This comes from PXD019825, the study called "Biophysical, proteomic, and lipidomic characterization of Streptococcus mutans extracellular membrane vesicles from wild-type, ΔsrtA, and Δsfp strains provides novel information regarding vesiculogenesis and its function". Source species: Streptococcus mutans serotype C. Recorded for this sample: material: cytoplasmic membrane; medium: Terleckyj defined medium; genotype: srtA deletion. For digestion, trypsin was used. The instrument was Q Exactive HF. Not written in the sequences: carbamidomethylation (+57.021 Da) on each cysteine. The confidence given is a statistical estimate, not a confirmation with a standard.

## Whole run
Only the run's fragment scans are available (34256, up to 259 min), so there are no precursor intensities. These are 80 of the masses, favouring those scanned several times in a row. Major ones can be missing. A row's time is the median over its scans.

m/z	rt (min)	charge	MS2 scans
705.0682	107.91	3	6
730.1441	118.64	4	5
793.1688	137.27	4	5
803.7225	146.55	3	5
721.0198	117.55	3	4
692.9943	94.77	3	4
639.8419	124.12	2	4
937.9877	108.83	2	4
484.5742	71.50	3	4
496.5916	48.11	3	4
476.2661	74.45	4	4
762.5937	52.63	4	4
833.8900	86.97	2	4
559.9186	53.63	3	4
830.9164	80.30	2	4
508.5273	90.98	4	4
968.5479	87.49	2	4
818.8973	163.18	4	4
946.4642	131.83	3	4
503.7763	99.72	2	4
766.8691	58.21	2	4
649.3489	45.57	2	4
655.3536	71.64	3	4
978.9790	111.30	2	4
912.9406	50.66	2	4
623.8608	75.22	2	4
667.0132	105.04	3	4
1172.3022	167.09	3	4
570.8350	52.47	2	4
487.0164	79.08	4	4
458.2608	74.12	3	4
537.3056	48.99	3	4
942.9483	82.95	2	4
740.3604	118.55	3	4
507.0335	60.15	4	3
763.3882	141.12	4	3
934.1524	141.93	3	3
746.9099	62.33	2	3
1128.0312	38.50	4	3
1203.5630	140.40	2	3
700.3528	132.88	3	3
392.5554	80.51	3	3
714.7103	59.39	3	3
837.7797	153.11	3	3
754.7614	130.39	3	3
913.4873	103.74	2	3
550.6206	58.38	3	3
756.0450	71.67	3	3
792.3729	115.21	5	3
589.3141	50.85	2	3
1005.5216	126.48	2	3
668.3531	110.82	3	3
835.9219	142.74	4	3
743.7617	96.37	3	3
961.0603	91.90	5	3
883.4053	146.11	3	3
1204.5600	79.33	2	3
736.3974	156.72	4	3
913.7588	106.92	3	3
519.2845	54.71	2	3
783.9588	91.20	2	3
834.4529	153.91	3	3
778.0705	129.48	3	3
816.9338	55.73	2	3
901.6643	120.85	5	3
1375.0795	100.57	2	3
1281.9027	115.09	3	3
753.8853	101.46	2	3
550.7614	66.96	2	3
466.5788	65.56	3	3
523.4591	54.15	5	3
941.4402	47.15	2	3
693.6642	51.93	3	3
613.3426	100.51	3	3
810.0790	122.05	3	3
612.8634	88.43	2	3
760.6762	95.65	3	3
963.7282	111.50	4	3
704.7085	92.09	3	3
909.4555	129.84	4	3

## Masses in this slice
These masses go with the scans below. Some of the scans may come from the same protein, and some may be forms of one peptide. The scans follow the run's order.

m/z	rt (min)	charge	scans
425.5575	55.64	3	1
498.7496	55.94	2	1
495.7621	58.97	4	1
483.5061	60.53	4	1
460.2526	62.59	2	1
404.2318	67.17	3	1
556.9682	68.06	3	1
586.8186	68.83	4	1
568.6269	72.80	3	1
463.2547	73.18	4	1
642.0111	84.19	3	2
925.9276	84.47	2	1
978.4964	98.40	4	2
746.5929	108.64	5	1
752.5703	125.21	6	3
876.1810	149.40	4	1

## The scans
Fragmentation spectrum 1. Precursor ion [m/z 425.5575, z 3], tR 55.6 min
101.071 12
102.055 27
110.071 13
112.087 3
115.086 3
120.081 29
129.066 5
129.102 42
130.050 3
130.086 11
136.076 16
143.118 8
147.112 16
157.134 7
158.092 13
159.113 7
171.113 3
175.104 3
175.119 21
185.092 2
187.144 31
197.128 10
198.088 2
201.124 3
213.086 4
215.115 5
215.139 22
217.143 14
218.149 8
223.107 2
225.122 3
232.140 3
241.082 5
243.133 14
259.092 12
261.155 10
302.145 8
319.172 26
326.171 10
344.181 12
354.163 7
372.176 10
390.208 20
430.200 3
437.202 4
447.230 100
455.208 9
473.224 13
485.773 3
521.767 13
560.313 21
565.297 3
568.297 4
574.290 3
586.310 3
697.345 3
Annotated peaks:
m/z 175.12: y1
m/z 232.14: y2
m/z 319.17: y3
m/z 390.21: y4
m/z 447.23: y5
m/z 560.31: y6
m/z 215.14: b2
m/z 344.18: b3
m/z 473.22: b4
m/z 586.31: b5
m/z 158.09: y1-NH3
m/z 215.12: y2-NH3
m/z 302.15: y3-NH3
m/z 430.20: y5-NH3
m/z 197.13: b2-H2O
m/z 326.17: b3-H2O
m/z 568.30: b5-H2O
m/z 697.35: b6-H2O
m/z 187.14: a2
m/z 101.07: internal-GA-CO
m/z 129.07: internal-GA
m/z 143.12: internal-IG-CO
m/z 171.11: internal-IG
m/z 225.12: internal-LE-H2O
m/z 241.08: internal-EE-H2O
m/z 243.13: internal-LE
m/z 259.09: internal-EE
m/z 354.16: internal-LEE-H2O
m/z 372.18: internal-LEE
m/z 102.06: Imm-E
m/z 112.09: Imm-R-NH3
Match: TLEELEIGASGR, probability 0.99

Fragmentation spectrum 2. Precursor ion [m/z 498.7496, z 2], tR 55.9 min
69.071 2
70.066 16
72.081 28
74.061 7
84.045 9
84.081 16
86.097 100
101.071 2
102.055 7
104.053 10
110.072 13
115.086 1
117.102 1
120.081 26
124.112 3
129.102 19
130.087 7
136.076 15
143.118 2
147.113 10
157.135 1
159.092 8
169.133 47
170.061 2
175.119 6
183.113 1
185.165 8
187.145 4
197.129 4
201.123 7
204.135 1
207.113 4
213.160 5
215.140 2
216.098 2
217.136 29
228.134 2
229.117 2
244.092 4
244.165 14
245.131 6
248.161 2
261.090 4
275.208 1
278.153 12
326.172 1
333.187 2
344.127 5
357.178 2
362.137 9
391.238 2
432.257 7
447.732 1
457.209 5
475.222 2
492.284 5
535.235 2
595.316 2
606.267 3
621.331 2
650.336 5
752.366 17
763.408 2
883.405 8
Annotated peaks:
m/z 147.11: y1
m/z 278.15: y2
m/z 391.24: y3
m/z 492.28: y4
m/z 621.33: y5
m/z 752.37: y6
m/z 883.41: y7
m/z 245.13: b2
m/z 606.27: b5
m/z 129.10: y1-H2O
m/z 130.09: y1-NH3
m/z 217.14: a2
m/z 344.13: internal-MET-H2O
m/z 362.14: internal-MET
m/z 475.22: internal-METI
m/z 74.06: Imm-T
m/z 84.05: Imm-E-H2O
m/z 84.08: Imm-K-NH3
m/z 86.10: Imm-L/I
m/z 102.06: Imm-E
m/z 104.05: Imm-M
Match: LMMETIMK, probability 0.99

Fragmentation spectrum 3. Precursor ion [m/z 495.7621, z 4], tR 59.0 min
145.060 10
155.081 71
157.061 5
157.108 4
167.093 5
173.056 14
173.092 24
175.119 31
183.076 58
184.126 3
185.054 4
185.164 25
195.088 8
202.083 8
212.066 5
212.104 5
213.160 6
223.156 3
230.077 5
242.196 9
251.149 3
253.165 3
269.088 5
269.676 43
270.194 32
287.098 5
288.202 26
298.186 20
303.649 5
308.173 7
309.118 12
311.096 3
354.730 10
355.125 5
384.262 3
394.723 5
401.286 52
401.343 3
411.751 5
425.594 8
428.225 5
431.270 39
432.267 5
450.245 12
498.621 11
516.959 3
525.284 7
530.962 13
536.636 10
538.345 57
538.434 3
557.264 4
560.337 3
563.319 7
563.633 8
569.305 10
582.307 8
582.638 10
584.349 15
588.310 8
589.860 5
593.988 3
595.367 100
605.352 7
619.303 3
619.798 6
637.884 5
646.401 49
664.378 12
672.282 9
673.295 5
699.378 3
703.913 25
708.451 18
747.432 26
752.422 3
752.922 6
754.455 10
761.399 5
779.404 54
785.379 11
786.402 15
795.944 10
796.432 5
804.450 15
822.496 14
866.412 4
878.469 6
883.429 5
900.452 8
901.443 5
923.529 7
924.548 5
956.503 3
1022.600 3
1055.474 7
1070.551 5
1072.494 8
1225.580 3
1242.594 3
Annotated peaks:
m/z 175.12: y1
m/z 288.20: y2
m/z 401.29: y3
m/z 538.35: y4
m/z 269.68: y4²⁺
m/z 595.37: y5
m/z 298.19: y5²⁺
m/z 708.45: y6
m/z 354.73: y6²⁺
m/z 822.50: y7
m/z 411.75: y7²⁺
m/z 1022.60: y9
m/z 589.86: y10²⁺
m/z 646.40: y11²⁺
m/z 431.27: y11³⁺
m/z 703.91: y12²⁺
m/z 747.43: y13²⁺
m/z 498.62: y13³⁺
m/z 804.45: y14²⁺
m/z 536.64: y14³⁺
m/z 593.99: y16³⁺
m/z 157.11: y1-H2O
m/z 270.19: y2-H2O
m/z 384.26: y3-NH3
m/z 637.88: y11-NH3²⁺
m/z 795.94: y14-NH3²⁺
m/z 183.08: b2-H2O
m/z 355.13: b4-H2O
m/z 173.09: a2
m/z 145.06: internal-GD-CO
m/z 167.09: internal-GH-CO
m/z 173.06: internal-GD
m/z 195.09: internal-GH
m/z 202.08: internal-NS
m/z 223.16: internal-HI-CO
m/z 230.08: internal-DN
m/z 251.15: internal-HI
m/z 287.10: internal-GDN
m/z 308.17: internal-LGH
Match: EAGDNSDLRVTNLGHILR, probability 0.99

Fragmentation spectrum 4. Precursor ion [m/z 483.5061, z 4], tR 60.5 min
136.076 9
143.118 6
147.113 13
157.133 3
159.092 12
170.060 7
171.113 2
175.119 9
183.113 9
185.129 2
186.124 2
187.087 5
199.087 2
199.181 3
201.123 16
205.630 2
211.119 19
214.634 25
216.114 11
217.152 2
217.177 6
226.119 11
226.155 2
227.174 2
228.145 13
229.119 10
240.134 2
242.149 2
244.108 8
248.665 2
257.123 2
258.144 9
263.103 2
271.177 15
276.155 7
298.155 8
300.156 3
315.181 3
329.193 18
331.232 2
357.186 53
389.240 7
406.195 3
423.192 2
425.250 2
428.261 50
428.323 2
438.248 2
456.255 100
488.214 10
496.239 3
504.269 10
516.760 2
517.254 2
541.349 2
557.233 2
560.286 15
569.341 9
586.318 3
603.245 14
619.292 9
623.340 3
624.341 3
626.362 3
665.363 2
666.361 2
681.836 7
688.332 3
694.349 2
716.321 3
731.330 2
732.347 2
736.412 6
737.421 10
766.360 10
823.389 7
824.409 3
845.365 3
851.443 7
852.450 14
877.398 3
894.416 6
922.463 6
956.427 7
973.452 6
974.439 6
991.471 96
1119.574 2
Annotated peaks:
m/z 147.11: y1
m/z 276.16: y2
m/z 389.24: y3
m/z 504.27: y4
m/z 619.29: y5
m/z 766.36: y6
m/z 894.42: y7
m/z 991.47: y8
m/z 496.24: y8²⁺
m/z 1119.57: y9
m/z 560.29: y9²⁺
m/z 681.84: y11²⁺
m/z 228.15: b2
m/z 357.19: b3
m/z 456.26: b4
m/z 569.34: b5
m/z 626.36: b6
m/z 438.25: b11³⁺
m/z 258.14: y2-H2O
m/z 877.40: y7-NH3
m/z 973.45: y8-H2O
m/z 974.44: y8-NH3
m/z 211.12: b2-NH3
m/z 329.19: a3
m/z 428.26: a4
m/z 143.12: internal-LG-CO
m/z 171.11: internal-LG
m/z 201.12: internal-EV-CO
m/z 216.11: internal-GW-CO
m/z 226.12: internal-PQ
m/z 226.16: internal-KP
m/z 229.12: internal-EV
m/z 244.11: internal-GW
m/z 263.10: internal-FD
m/z 315.18: internal-WK
m/z 488.21: internal-PQFD
m/z 716.32: internal-PQFDDI
m/z 159.09: Imm-W
Match: AREVLGWKPQFDDIEK, probability 0.99

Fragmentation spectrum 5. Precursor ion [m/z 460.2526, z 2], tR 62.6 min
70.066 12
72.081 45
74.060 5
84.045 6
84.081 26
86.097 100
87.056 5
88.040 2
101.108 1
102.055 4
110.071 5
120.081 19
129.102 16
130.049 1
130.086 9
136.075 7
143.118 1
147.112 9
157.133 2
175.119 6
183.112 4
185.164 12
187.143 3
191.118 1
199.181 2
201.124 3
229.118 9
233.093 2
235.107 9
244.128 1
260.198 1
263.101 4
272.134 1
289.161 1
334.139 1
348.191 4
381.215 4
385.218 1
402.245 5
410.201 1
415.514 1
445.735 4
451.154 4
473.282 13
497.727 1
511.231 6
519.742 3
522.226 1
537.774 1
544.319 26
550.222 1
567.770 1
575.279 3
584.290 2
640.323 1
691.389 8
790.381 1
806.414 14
Annotated peaks:
m/z 175.12: y1
m/z 289.16: y2
m/z 402.25: y3
m/z 473.28: y4
m/z 544.32: y5
m/z 691.39: y6
m/z 806.41: y7
m/z 229.12: b2
m/z 272.13: y2-NH3
m/z 385.22: y3-NH3
m/z 201.12: a2
m/z 348.19: a3
m/z 235.11: internal-DF-CO
m/z 263.10: internal-DF
m/z 334.14: internal-DFA
m/z 86.10: Imm-L/I
m/z 87.06: Imm-N
m/z 88.04: Imm-D
m/z 120.08: Imm-F
Match: LDFAALNR, probability 0.99

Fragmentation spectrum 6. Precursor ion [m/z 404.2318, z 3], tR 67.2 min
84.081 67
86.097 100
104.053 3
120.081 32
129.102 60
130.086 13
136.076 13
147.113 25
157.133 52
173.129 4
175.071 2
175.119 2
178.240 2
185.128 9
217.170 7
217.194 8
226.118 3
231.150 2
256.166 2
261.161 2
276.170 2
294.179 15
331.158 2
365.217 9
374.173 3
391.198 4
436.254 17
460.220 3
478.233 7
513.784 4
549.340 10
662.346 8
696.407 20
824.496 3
Annotated peaks:
m/z 147.11: y1
m/z 294.18: y2
m/z 365.22: y3
m/z 436.25: y4
m/z 549.34: y5
m/z 696.41: y6
m/z 824.50: y7
m/z 513.78: y9²⁺
m/z 185.13: b2
m/z 662.35: b6
m/z 129.10: y1-H2O
m/z 130.09: y1-NH3
m/z 276.17: y2-H2O
m/z 157.13: a2
m/z 256.17: internal-IAA
m/z 261.16: internal-FI
m/z 331.16: internal-SDK
m/z 391.20: internal-DKF
m/z 84.08: Imm-K-NH3
m/z 86.10: Imm-L/I
m/z 120.08: Imm-F
Match: ALSDKFIAAFK, probability 0.99

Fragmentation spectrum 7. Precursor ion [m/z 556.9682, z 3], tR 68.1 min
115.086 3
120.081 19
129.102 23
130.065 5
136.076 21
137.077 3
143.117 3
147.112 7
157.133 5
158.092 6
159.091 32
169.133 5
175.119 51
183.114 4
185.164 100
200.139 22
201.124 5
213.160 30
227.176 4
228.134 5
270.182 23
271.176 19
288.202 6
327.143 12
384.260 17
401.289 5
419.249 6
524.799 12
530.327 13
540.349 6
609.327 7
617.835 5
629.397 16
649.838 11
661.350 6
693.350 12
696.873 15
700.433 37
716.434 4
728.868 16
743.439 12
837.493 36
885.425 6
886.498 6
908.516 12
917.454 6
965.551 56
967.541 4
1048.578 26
Annotated peaks:
m/z 175.12: y1
m/z 288.20: y2
m/z 401.29: y3
m/z 530.33: y4
m/z 629.40: y5
m/z 700.43: y6
m/z 837.49: y7
m/z 419.25: y7²⁺
m/z 908.52: y8
m/z 965.55: y9
m/z 649.84: y11²⁺
m/z 693.35: y12²⁺
m/z 728.87: y13²⁺
m/z 213.16: b2
m/z 158.09: y1-NH3
m/z 271.18: y2-NH3
m/z 384.26: y3-NH3
m/z 617.84: y11-CH4SO²⁺
m/z 661.35: y12-CH4SO²⁺
m/z 696.87: y13-CH4SO²⁺
m/z 185.16: a2
m/z 227.18: internal-LL
m/z 159.09: Imm-W
Match: VIASWM(+15.99)GAHAVELLR, probability 0.99

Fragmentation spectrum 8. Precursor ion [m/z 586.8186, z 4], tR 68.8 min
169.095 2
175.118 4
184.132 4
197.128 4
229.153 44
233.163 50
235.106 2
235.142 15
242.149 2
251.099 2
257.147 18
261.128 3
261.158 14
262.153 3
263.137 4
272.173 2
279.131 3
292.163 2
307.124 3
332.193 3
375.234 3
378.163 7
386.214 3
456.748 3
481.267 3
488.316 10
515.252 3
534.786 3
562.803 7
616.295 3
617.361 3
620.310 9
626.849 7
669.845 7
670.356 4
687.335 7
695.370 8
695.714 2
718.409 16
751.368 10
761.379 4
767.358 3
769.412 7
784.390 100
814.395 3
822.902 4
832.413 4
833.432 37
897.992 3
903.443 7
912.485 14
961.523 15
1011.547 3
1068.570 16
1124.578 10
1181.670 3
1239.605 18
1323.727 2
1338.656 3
Annotated peaks:
m/z 175.12: y1
m/z 272.17: y2
m/z 386.21: y3
m/z 515.25: y4
m/z 616.30: y5
m/z 687.34: y6
m/z 784.39: y7
m/z 912.49: y8
m/z 456.75: y8²⁺
m/z 1011.55: y9
m/z 1068.57: y10
m/z 534.79: y10²⁺
m/z 1181.67: y11
m/z 626.85: y12²⁺
m/z 1323.73: y13
m/z 769.41: y15²⁺
m/z 897.99: y17²⁺
m/z 695.37: y20³⁺
m/z 261.16: b2
m/z 332.19: b3
m/z 767.36: y7-NH3
m/z 233.16: a2
m/z 169.10: internal-PA
m/z 242.15: internal-VAA
Match: FIAAFKEDVAALGVKPATENPR, probability 0.90

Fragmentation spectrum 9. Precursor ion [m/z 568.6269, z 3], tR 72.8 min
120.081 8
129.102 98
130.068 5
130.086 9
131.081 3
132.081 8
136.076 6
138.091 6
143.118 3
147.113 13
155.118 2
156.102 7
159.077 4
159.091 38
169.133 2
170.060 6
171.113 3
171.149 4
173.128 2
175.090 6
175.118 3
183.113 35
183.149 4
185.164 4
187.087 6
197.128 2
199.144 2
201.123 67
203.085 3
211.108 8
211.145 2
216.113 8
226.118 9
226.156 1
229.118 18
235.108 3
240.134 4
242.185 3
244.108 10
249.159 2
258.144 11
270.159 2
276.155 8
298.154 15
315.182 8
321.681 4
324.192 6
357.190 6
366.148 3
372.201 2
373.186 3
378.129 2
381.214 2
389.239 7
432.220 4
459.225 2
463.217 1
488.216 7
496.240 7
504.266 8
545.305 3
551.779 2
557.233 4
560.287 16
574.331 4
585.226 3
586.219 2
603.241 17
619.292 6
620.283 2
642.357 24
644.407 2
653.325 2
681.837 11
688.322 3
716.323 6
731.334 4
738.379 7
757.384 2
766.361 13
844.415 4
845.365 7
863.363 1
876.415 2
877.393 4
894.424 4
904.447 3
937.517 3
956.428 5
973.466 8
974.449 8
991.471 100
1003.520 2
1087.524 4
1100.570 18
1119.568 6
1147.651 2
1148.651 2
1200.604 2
Compared with scan 4, this peptide measures about 227.14 Da lighter. The peaks in common include that scan's y5, y6, y7, y8, y8²⁺, y9, y9²⁺ and y11²⁺. Moved by the same mass: that scan's b4 to 229.12 (b2 here).
Annotated peaks:
m/z 147.11: y1
m/z 276.16: y2
m/z 389.24: y3
m/z 504.27: y4
m/z 619.29: y5
m/z 766.36: y6
m/z 894.42: y7
m/z 991.47: y8
m/z 496.24: y8²⁺
m/z 1119.57: y9
m/z 560.29: y9²⁺
m/z 653.33: y10²⁺
m/z 681.84: y11²⁺
m/z 738.38: y12²⁺
m/z 229.12: b2
m/z 1200.60: b10
m/z 129.10: y1-H2O
m/z 130.09: y1-NH3
m/z 258.14: y2-H2O
m/z 130.07: y2-NH3²⁺
m/z 876.42: y7-H2O
m/z 877.39: y7-NH3
m/z 973.47: y8-H2O
m/z 974.45: y8-NH3
m/z 551.78: y9-NH3²⁺
m/z 211.11: b2-H2O
m/z 324.19: b3-H2O
m/z 381.21: b4-H2O
m/z 201.12: a2
m/z 143.12: internal-LG-CO
m/z 171.11: internal-LG
m/z 216.11: internal-GW-CO
m/z 226.12: internal-PQ
m/z 226.16: internal-KP
m/z 244.11: internal-GW
m/z 315.18: internal-WK
m/z 357.19: internal-LGW
m/z 372.20: internal-GWK
m/z 373.19: internal-PQF
m/z 378.13: internal-FDD
m/z 488.22: internal-PQFD
m/z 603.24: internal-PQFDD
m/z 716.32: internal-PQFDDI
m/z 120.08: Imm-F
m/z 159.09: Imm-W
Match: EVLGWKPQFDDIEK, probability 0.99

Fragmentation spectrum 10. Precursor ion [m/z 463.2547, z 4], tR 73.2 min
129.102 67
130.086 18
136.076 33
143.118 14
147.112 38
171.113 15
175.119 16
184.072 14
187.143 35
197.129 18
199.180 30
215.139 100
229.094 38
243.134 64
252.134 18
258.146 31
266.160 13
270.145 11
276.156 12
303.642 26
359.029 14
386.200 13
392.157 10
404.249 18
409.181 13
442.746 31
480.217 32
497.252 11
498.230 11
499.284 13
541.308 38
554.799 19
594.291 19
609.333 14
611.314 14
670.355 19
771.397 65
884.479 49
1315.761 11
Annotated peaks:
m/z 147.11: y1
m/z 276.16: y2
m/z 404.25: y3
m/z 541.31: y4
m/z 670.36: y5
m/z 771.40: y6
m/z 386.20: y6²⁺
m/z 884.48: y7
m/z 442.75: y7²⁺
m/z 499.28: y8²⁺
m/z 229.09: b2
m/z 498.23: b5
m/z 611.31: b6
m/z 129.10: y1-H2O
m/z 130.09: y1-NH3
m/z 258.15: y2-H2O
m/z 554.80: y9-H2O²⁺
m/z 409.18: b4-H2O
m/z 480.22: b5-H2O
m/z 594.29: b6-NH3
m/z 187.14: internal-LT-CO
m/z 197.13: internal-LT-H2O
m/z 215.14: internal-LT
m/z 243.13: internal-IE
m/z 252.13: internal-PTA-H2O
m/z 266.16: internal-HK
m/z 270.15: internal-PTA
Match: NNPTALIELLTEHKEK, probability 0.99

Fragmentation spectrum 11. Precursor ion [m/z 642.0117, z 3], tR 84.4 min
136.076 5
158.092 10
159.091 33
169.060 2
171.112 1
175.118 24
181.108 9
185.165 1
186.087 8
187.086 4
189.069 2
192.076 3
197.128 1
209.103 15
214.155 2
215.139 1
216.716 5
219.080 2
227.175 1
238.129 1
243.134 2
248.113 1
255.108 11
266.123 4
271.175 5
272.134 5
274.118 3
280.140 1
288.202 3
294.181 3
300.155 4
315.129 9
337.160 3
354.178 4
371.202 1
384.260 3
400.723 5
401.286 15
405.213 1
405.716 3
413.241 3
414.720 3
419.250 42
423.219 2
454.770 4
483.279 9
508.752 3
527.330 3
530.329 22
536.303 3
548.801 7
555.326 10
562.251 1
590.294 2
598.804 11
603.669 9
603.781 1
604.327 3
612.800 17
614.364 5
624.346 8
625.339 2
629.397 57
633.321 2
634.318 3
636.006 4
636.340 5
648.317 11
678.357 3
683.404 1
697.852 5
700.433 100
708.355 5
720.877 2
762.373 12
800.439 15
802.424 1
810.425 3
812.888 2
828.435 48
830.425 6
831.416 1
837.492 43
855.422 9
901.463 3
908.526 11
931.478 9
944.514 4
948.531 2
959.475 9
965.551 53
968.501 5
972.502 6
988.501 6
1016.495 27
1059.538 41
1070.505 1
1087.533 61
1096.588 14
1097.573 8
Compared with scan 7, the neutral mass is about 255.13 Da heavier. The peaks in common include that scan's y3, y4, y5, y6, y7, y7²⁺, y8 and y9.
Annotated peaks:
m/z 175.12: y1
m/z 288.20: y2
m/z 401.29: y3
m/z 530.33: y4
m/z 629.40: y5
m/z 700.43: y6
m/z 837.49: y7
m/z 419.25: y7²⁺
m/z 908.53: y8
m/z 454.77: y8²⁺
m/z 965.55: y9
m/z 483.28: y9²⁺
m/z 1096.59: y10
m/z 548.80: y10²⁺
m/z 720.88: y13²⁺
m/z 603.67: y16³⁺
m/z 272.13: b2
m/z 371.20: b3
m/z 555.33: b5
m/z 828.44: b7
m/z 414.72: b7²⁺
m/z 959.48: b8
m/z 1016.50: b9
m/z 508.75: b9²⁺
m/z 1087.53: b10
m/z 612.80: b11²⁺
m/z 648.32: b12²⁺
m/z 697.85: b13²⁺
m/z 762.37: b14²⁺
m/z 158.09: y1-NH3
m/z 271.18: y2-NH3
m/z 384.26: y3-NH3
m/z 683.40: y6-NH3
m/z 948.53: y9-NH3
m/z 633.32: y11-NH3²⁺
m/z 255.11: b2-NH3
m/z 354.18: b3-NH3
m/z 624.35: b6-H2O
m/z 810.43: b7-H2O
m/z 405.72: b7-H2O²⁺
m/z 1070.51: b10-NH3
m/z 527.33: a5
m/z 800.44: a7
m/z 931.48: a8
m/z 988.50: a9
m/z 1059.54: a10
m/z 636.01: parent-H2O³⁺
m/z 636.34: parent-NH3³⁺
m/z 171.11: internal-AV
m/z 181.11: internal-AH-CO
m/z 189.07: internal-MG
m/z 209.10: internal-AH
m/z 215.14: internal-EL-CO
m/z 227.18: internal-LL
m/z 243.13: internal-EL
m/z 266.12: internal-GAH
m/z 274.12: internal-SW
m/z 280.14: internal-AHA
m/z 300.16: internal-AVE
m/z 337.16: internal-GAHA
m/z 413.24: internal-AVEL
m/z 159.09: Imm-W
Match: DRVIASWMGAHAVELLR, probability 0.99

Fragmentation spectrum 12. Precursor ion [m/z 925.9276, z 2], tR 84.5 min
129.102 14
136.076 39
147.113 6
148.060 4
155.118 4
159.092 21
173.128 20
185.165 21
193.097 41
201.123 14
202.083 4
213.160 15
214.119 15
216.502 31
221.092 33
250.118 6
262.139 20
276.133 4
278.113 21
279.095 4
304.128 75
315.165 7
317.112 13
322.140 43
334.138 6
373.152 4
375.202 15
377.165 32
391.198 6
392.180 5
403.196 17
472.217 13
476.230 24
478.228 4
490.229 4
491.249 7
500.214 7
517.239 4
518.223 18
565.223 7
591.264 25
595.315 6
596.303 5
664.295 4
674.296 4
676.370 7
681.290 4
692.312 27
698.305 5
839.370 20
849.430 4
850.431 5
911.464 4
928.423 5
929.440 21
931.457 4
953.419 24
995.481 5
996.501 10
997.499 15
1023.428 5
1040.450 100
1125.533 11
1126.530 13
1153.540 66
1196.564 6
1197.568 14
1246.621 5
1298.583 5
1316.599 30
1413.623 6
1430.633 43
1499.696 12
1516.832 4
Annotated peaks:
m/z 147.11: y1
m/z 262.14: y2
m/z 377.17: y3
m/z 476.23: y4
m/z 591.26: y5
m/z 692.31: y6
m/z 839.37: y7
m/z 953.42: y8
m/z 1040.45: y9
m/z 1153.54: y10
m/z 1316.60: y11
m/z 1430.63: y12
m/z 221.09: b2
m/z 322.14: b3
m/z 698.31: b6
m/z 129.10: y1-H2O
m/z 674.30: y6-H2O
m/z 1023.43: y9-NH3
m/z 1298.58: y11-H2O
m/z 1413.62: y12-NH3
m/z 304.13: b3-H2O
m/z 403.20: b4-H2O
m/z 517.24: b5-H2O
m/z 518.22: b5-NH3
m/z 681.29: b6-NH3
m/z 193.10: a2
m/z 173.13: internal-TV-CO
m/z 201.12: internal-TV
m/z 202.08: internal-SN
m/z 214.12: internal-VN
m/z 250.12: internal-NY-CO
m/z 278.11: internal-NY
m/z 315.17: internal-TVN
m/z 391.20: internal-NYI
m/z 478.23: internal-YTVN
m/z 136.08: Imm-Y
Match: GYTVNYISNFTDVDDK, probability 0.99

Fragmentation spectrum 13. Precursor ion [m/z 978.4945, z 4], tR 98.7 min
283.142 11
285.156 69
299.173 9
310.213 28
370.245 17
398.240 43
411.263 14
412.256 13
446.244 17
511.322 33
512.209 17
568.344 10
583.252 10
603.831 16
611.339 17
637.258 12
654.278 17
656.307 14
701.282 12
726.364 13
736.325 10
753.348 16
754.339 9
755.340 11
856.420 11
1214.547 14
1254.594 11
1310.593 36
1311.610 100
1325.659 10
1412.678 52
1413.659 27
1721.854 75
Annotated peaks: no assignments
Match: none found

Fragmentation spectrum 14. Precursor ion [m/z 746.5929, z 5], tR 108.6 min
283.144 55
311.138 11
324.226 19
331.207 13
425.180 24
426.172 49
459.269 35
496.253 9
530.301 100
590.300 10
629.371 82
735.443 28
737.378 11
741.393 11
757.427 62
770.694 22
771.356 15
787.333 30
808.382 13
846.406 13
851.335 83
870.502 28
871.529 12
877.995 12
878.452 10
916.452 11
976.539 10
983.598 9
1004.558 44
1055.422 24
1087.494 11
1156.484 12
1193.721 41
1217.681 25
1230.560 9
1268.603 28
Annotated peaks:
m/z 331.21: y3
m/z 459.27: y4
m/z 530.30: y5
m/z 629.37: y6
m/z 757.43: y7
m/z 870.50: y8
m/z 983.60: y9
m/z 1193.72: y11
m/z 311.14: b2
m/z 425.18: b3
m/z 808.38: b23³⁺
m/z 1268.60: b24²⁺
m/z 283.14: a2
m/z 324.23: internal-LLP
Match: YFNVAGAKPDGSIGEDHSPETHLLPIILQVAQGVR, probability 0.90

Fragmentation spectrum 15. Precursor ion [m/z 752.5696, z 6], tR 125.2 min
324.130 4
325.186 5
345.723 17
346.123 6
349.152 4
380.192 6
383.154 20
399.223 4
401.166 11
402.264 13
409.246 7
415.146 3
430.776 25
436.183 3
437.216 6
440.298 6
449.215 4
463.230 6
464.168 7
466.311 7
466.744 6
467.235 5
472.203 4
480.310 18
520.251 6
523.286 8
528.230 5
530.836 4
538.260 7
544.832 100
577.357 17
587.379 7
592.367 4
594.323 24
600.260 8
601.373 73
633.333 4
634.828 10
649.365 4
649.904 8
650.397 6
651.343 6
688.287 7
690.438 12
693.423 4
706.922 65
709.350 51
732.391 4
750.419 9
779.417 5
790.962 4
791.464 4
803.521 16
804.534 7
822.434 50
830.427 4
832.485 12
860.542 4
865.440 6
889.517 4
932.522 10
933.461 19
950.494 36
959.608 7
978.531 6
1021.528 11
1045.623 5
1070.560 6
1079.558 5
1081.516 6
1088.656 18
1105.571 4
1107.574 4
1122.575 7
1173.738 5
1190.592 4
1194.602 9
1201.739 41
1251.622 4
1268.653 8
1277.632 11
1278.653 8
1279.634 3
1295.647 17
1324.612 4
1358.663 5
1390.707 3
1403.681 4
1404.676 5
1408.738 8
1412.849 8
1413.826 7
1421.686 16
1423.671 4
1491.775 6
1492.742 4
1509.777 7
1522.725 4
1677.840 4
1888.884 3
Annotated peaks:
m/z 409.25: y3
m/z 523.29: y4
m/z 594.32: y5
m/z 709.35: y6
m/z 822.43: y7
m/z 950.49: y8
m/z 1021.53: y9
m/z 1122.58: y10
m/z 1421.69: y13
m/z 1522.73: y14
m/z 1358.66: y25²⁺
m/z 440.30: b4
m/z 577.36: b5
m/z 690.44: b6
m/z 345.72: b6²⁺
m/z 803.52: b7
m/z 402.26: b7²⁺
m/z 860.54: b8
m/z 430.78: b8²⁺
m/z 959.61: b9
m/z 480.31: b9²⁺
m/z 1088.66: b10
m/z 544.83: b10²⁺
m/z 1201.74: b11
m/z 601.37: b11²⁺
m/z 649.90: b12²⁺
m/z 706.92: b13²⁺
m/z 790.96: b15²⁺
m/z 933.46: y8-NH3
m/z 466.74: y8-H2O²⁺
m/z 467.24: y8-NH3²⁺
m/z 1403.68: y13-H2O
m/z 1492.74: y28-NH3²⁺
m/z 592.37: b11-H2O²⁺
m/z 832.49: b16-H2O²⁺
m/z 889.52: b17-NH3²⁺
m/z 1173.74: a11
m/z 324.13: internal-AHD
m/z 325.19: internal-LPN
m/z 346.12: internal-SEE
m/z 349.15: internal-ANY
m/z 380.19: internal-PNPA
m/z 399.22: internal-LGVE
m/z 401.17: internal-TPSD
m/z 437.22: internal-IAHD
m/z 472.20: internal-PSDTA
m/z 600.26: internal-PSDTAQ
m/z 791.46: b15²⁺ 13C
m/z 1404.68: y13-H2O 13C
Match: RVLAHLLGVELPNPATISEESIVIAHDLTPSDTAQLDANYVK, probability 0.90

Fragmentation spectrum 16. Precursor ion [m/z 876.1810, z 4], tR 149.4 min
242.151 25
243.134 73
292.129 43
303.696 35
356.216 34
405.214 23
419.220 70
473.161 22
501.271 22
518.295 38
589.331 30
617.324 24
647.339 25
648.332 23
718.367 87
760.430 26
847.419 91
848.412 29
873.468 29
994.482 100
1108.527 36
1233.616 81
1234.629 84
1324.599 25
Annotated peaks:
m/z 419.22: y4
m/z 518.30: y5
m/z 589.33: y6
m/z 718.37: y7
m/z 847.42: y8
m/z 994.48: y9
m/z 1108.53: y10
m/z 1324.60: y12
m/z 243.13: b2
m/z 356.22: b3
m/z 647.34: b5
m/z 760.43: b6
m/z 501.27: b4-H2O
m/z 242.15: internal-QI
m/z 292.13: internal-YQ
m/z 405.21: internal-IYQ
m/z 473.16: internal-NEND
Match: ELIYQISDYLNENDIQILN(+0.98)TNFEEAVSNAK, probability 0.50; else ELIYQISDYLNENDIQILNTNFEEAVSNAK via the M+1 peak, probability 0.25; else something else, probability 0.25

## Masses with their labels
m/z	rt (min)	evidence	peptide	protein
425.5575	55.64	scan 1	TLEELEIGASGR	cysS
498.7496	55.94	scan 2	LMMETIMK	galE
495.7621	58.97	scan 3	EAGDNSDLRVTNLGHILR	pfkA
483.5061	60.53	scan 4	AREVLGWKPQFDDIEK	galE
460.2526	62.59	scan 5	LDFAALNR	pfkA
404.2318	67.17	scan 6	ALSDKFIAAFK	cysS
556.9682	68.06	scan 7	VIASWM(+15.99)GAHAVELLR	pfkA
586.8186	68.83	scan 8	FIAAFKEDVAALGVKPATENPR	cysS
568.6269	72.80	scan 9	EVLGWKPQFDDIEK	galE
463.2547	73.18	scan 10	NNPTALIELLTEHKEK	dam
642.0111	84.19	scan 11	DRVIASWMGAHAVELLR	pfkA
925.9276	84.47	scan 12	GYTVNYISNFTDVDDK	cysS
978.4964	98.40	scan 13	unlabelled	-
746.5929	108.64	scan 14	YFNVAGAKPDGSIGEDHSPETHLLPIILQVAQGVR	galE
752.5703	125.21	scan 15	RVLAHLLGVELPNPATISEESIVIAHDLTPSDTAQLDANYVK	-
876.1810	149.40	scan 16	ELIYQISDYLNENDIQILN(+0.98)TNFEEAVSNAK (uncertain)	dam, if the peptide is right

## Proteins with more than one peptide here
- Scans 1, 6, 8 and 12: 4 peptides of Cysteine--tRNA ligase (cysS, Q8DWA9). These scans cover residues 58-73, 87-113 and 158-169 of its 447 residues.
- Scans 2, 4, 9 and 14: 4 peptides of UDP-glucose 4-epimerase (galE, P96995). These scans cover residues 148-155, 170-204 and 298-313 of its 333 residues.
- Scans 3, 5, 7 and 11: 4 peptides of ATP-dependent 6-phosphofructokinase (pfkA, Q8DTX6). These scans cover residues 237-254, 262-278 and 326-333 of its 337 residues.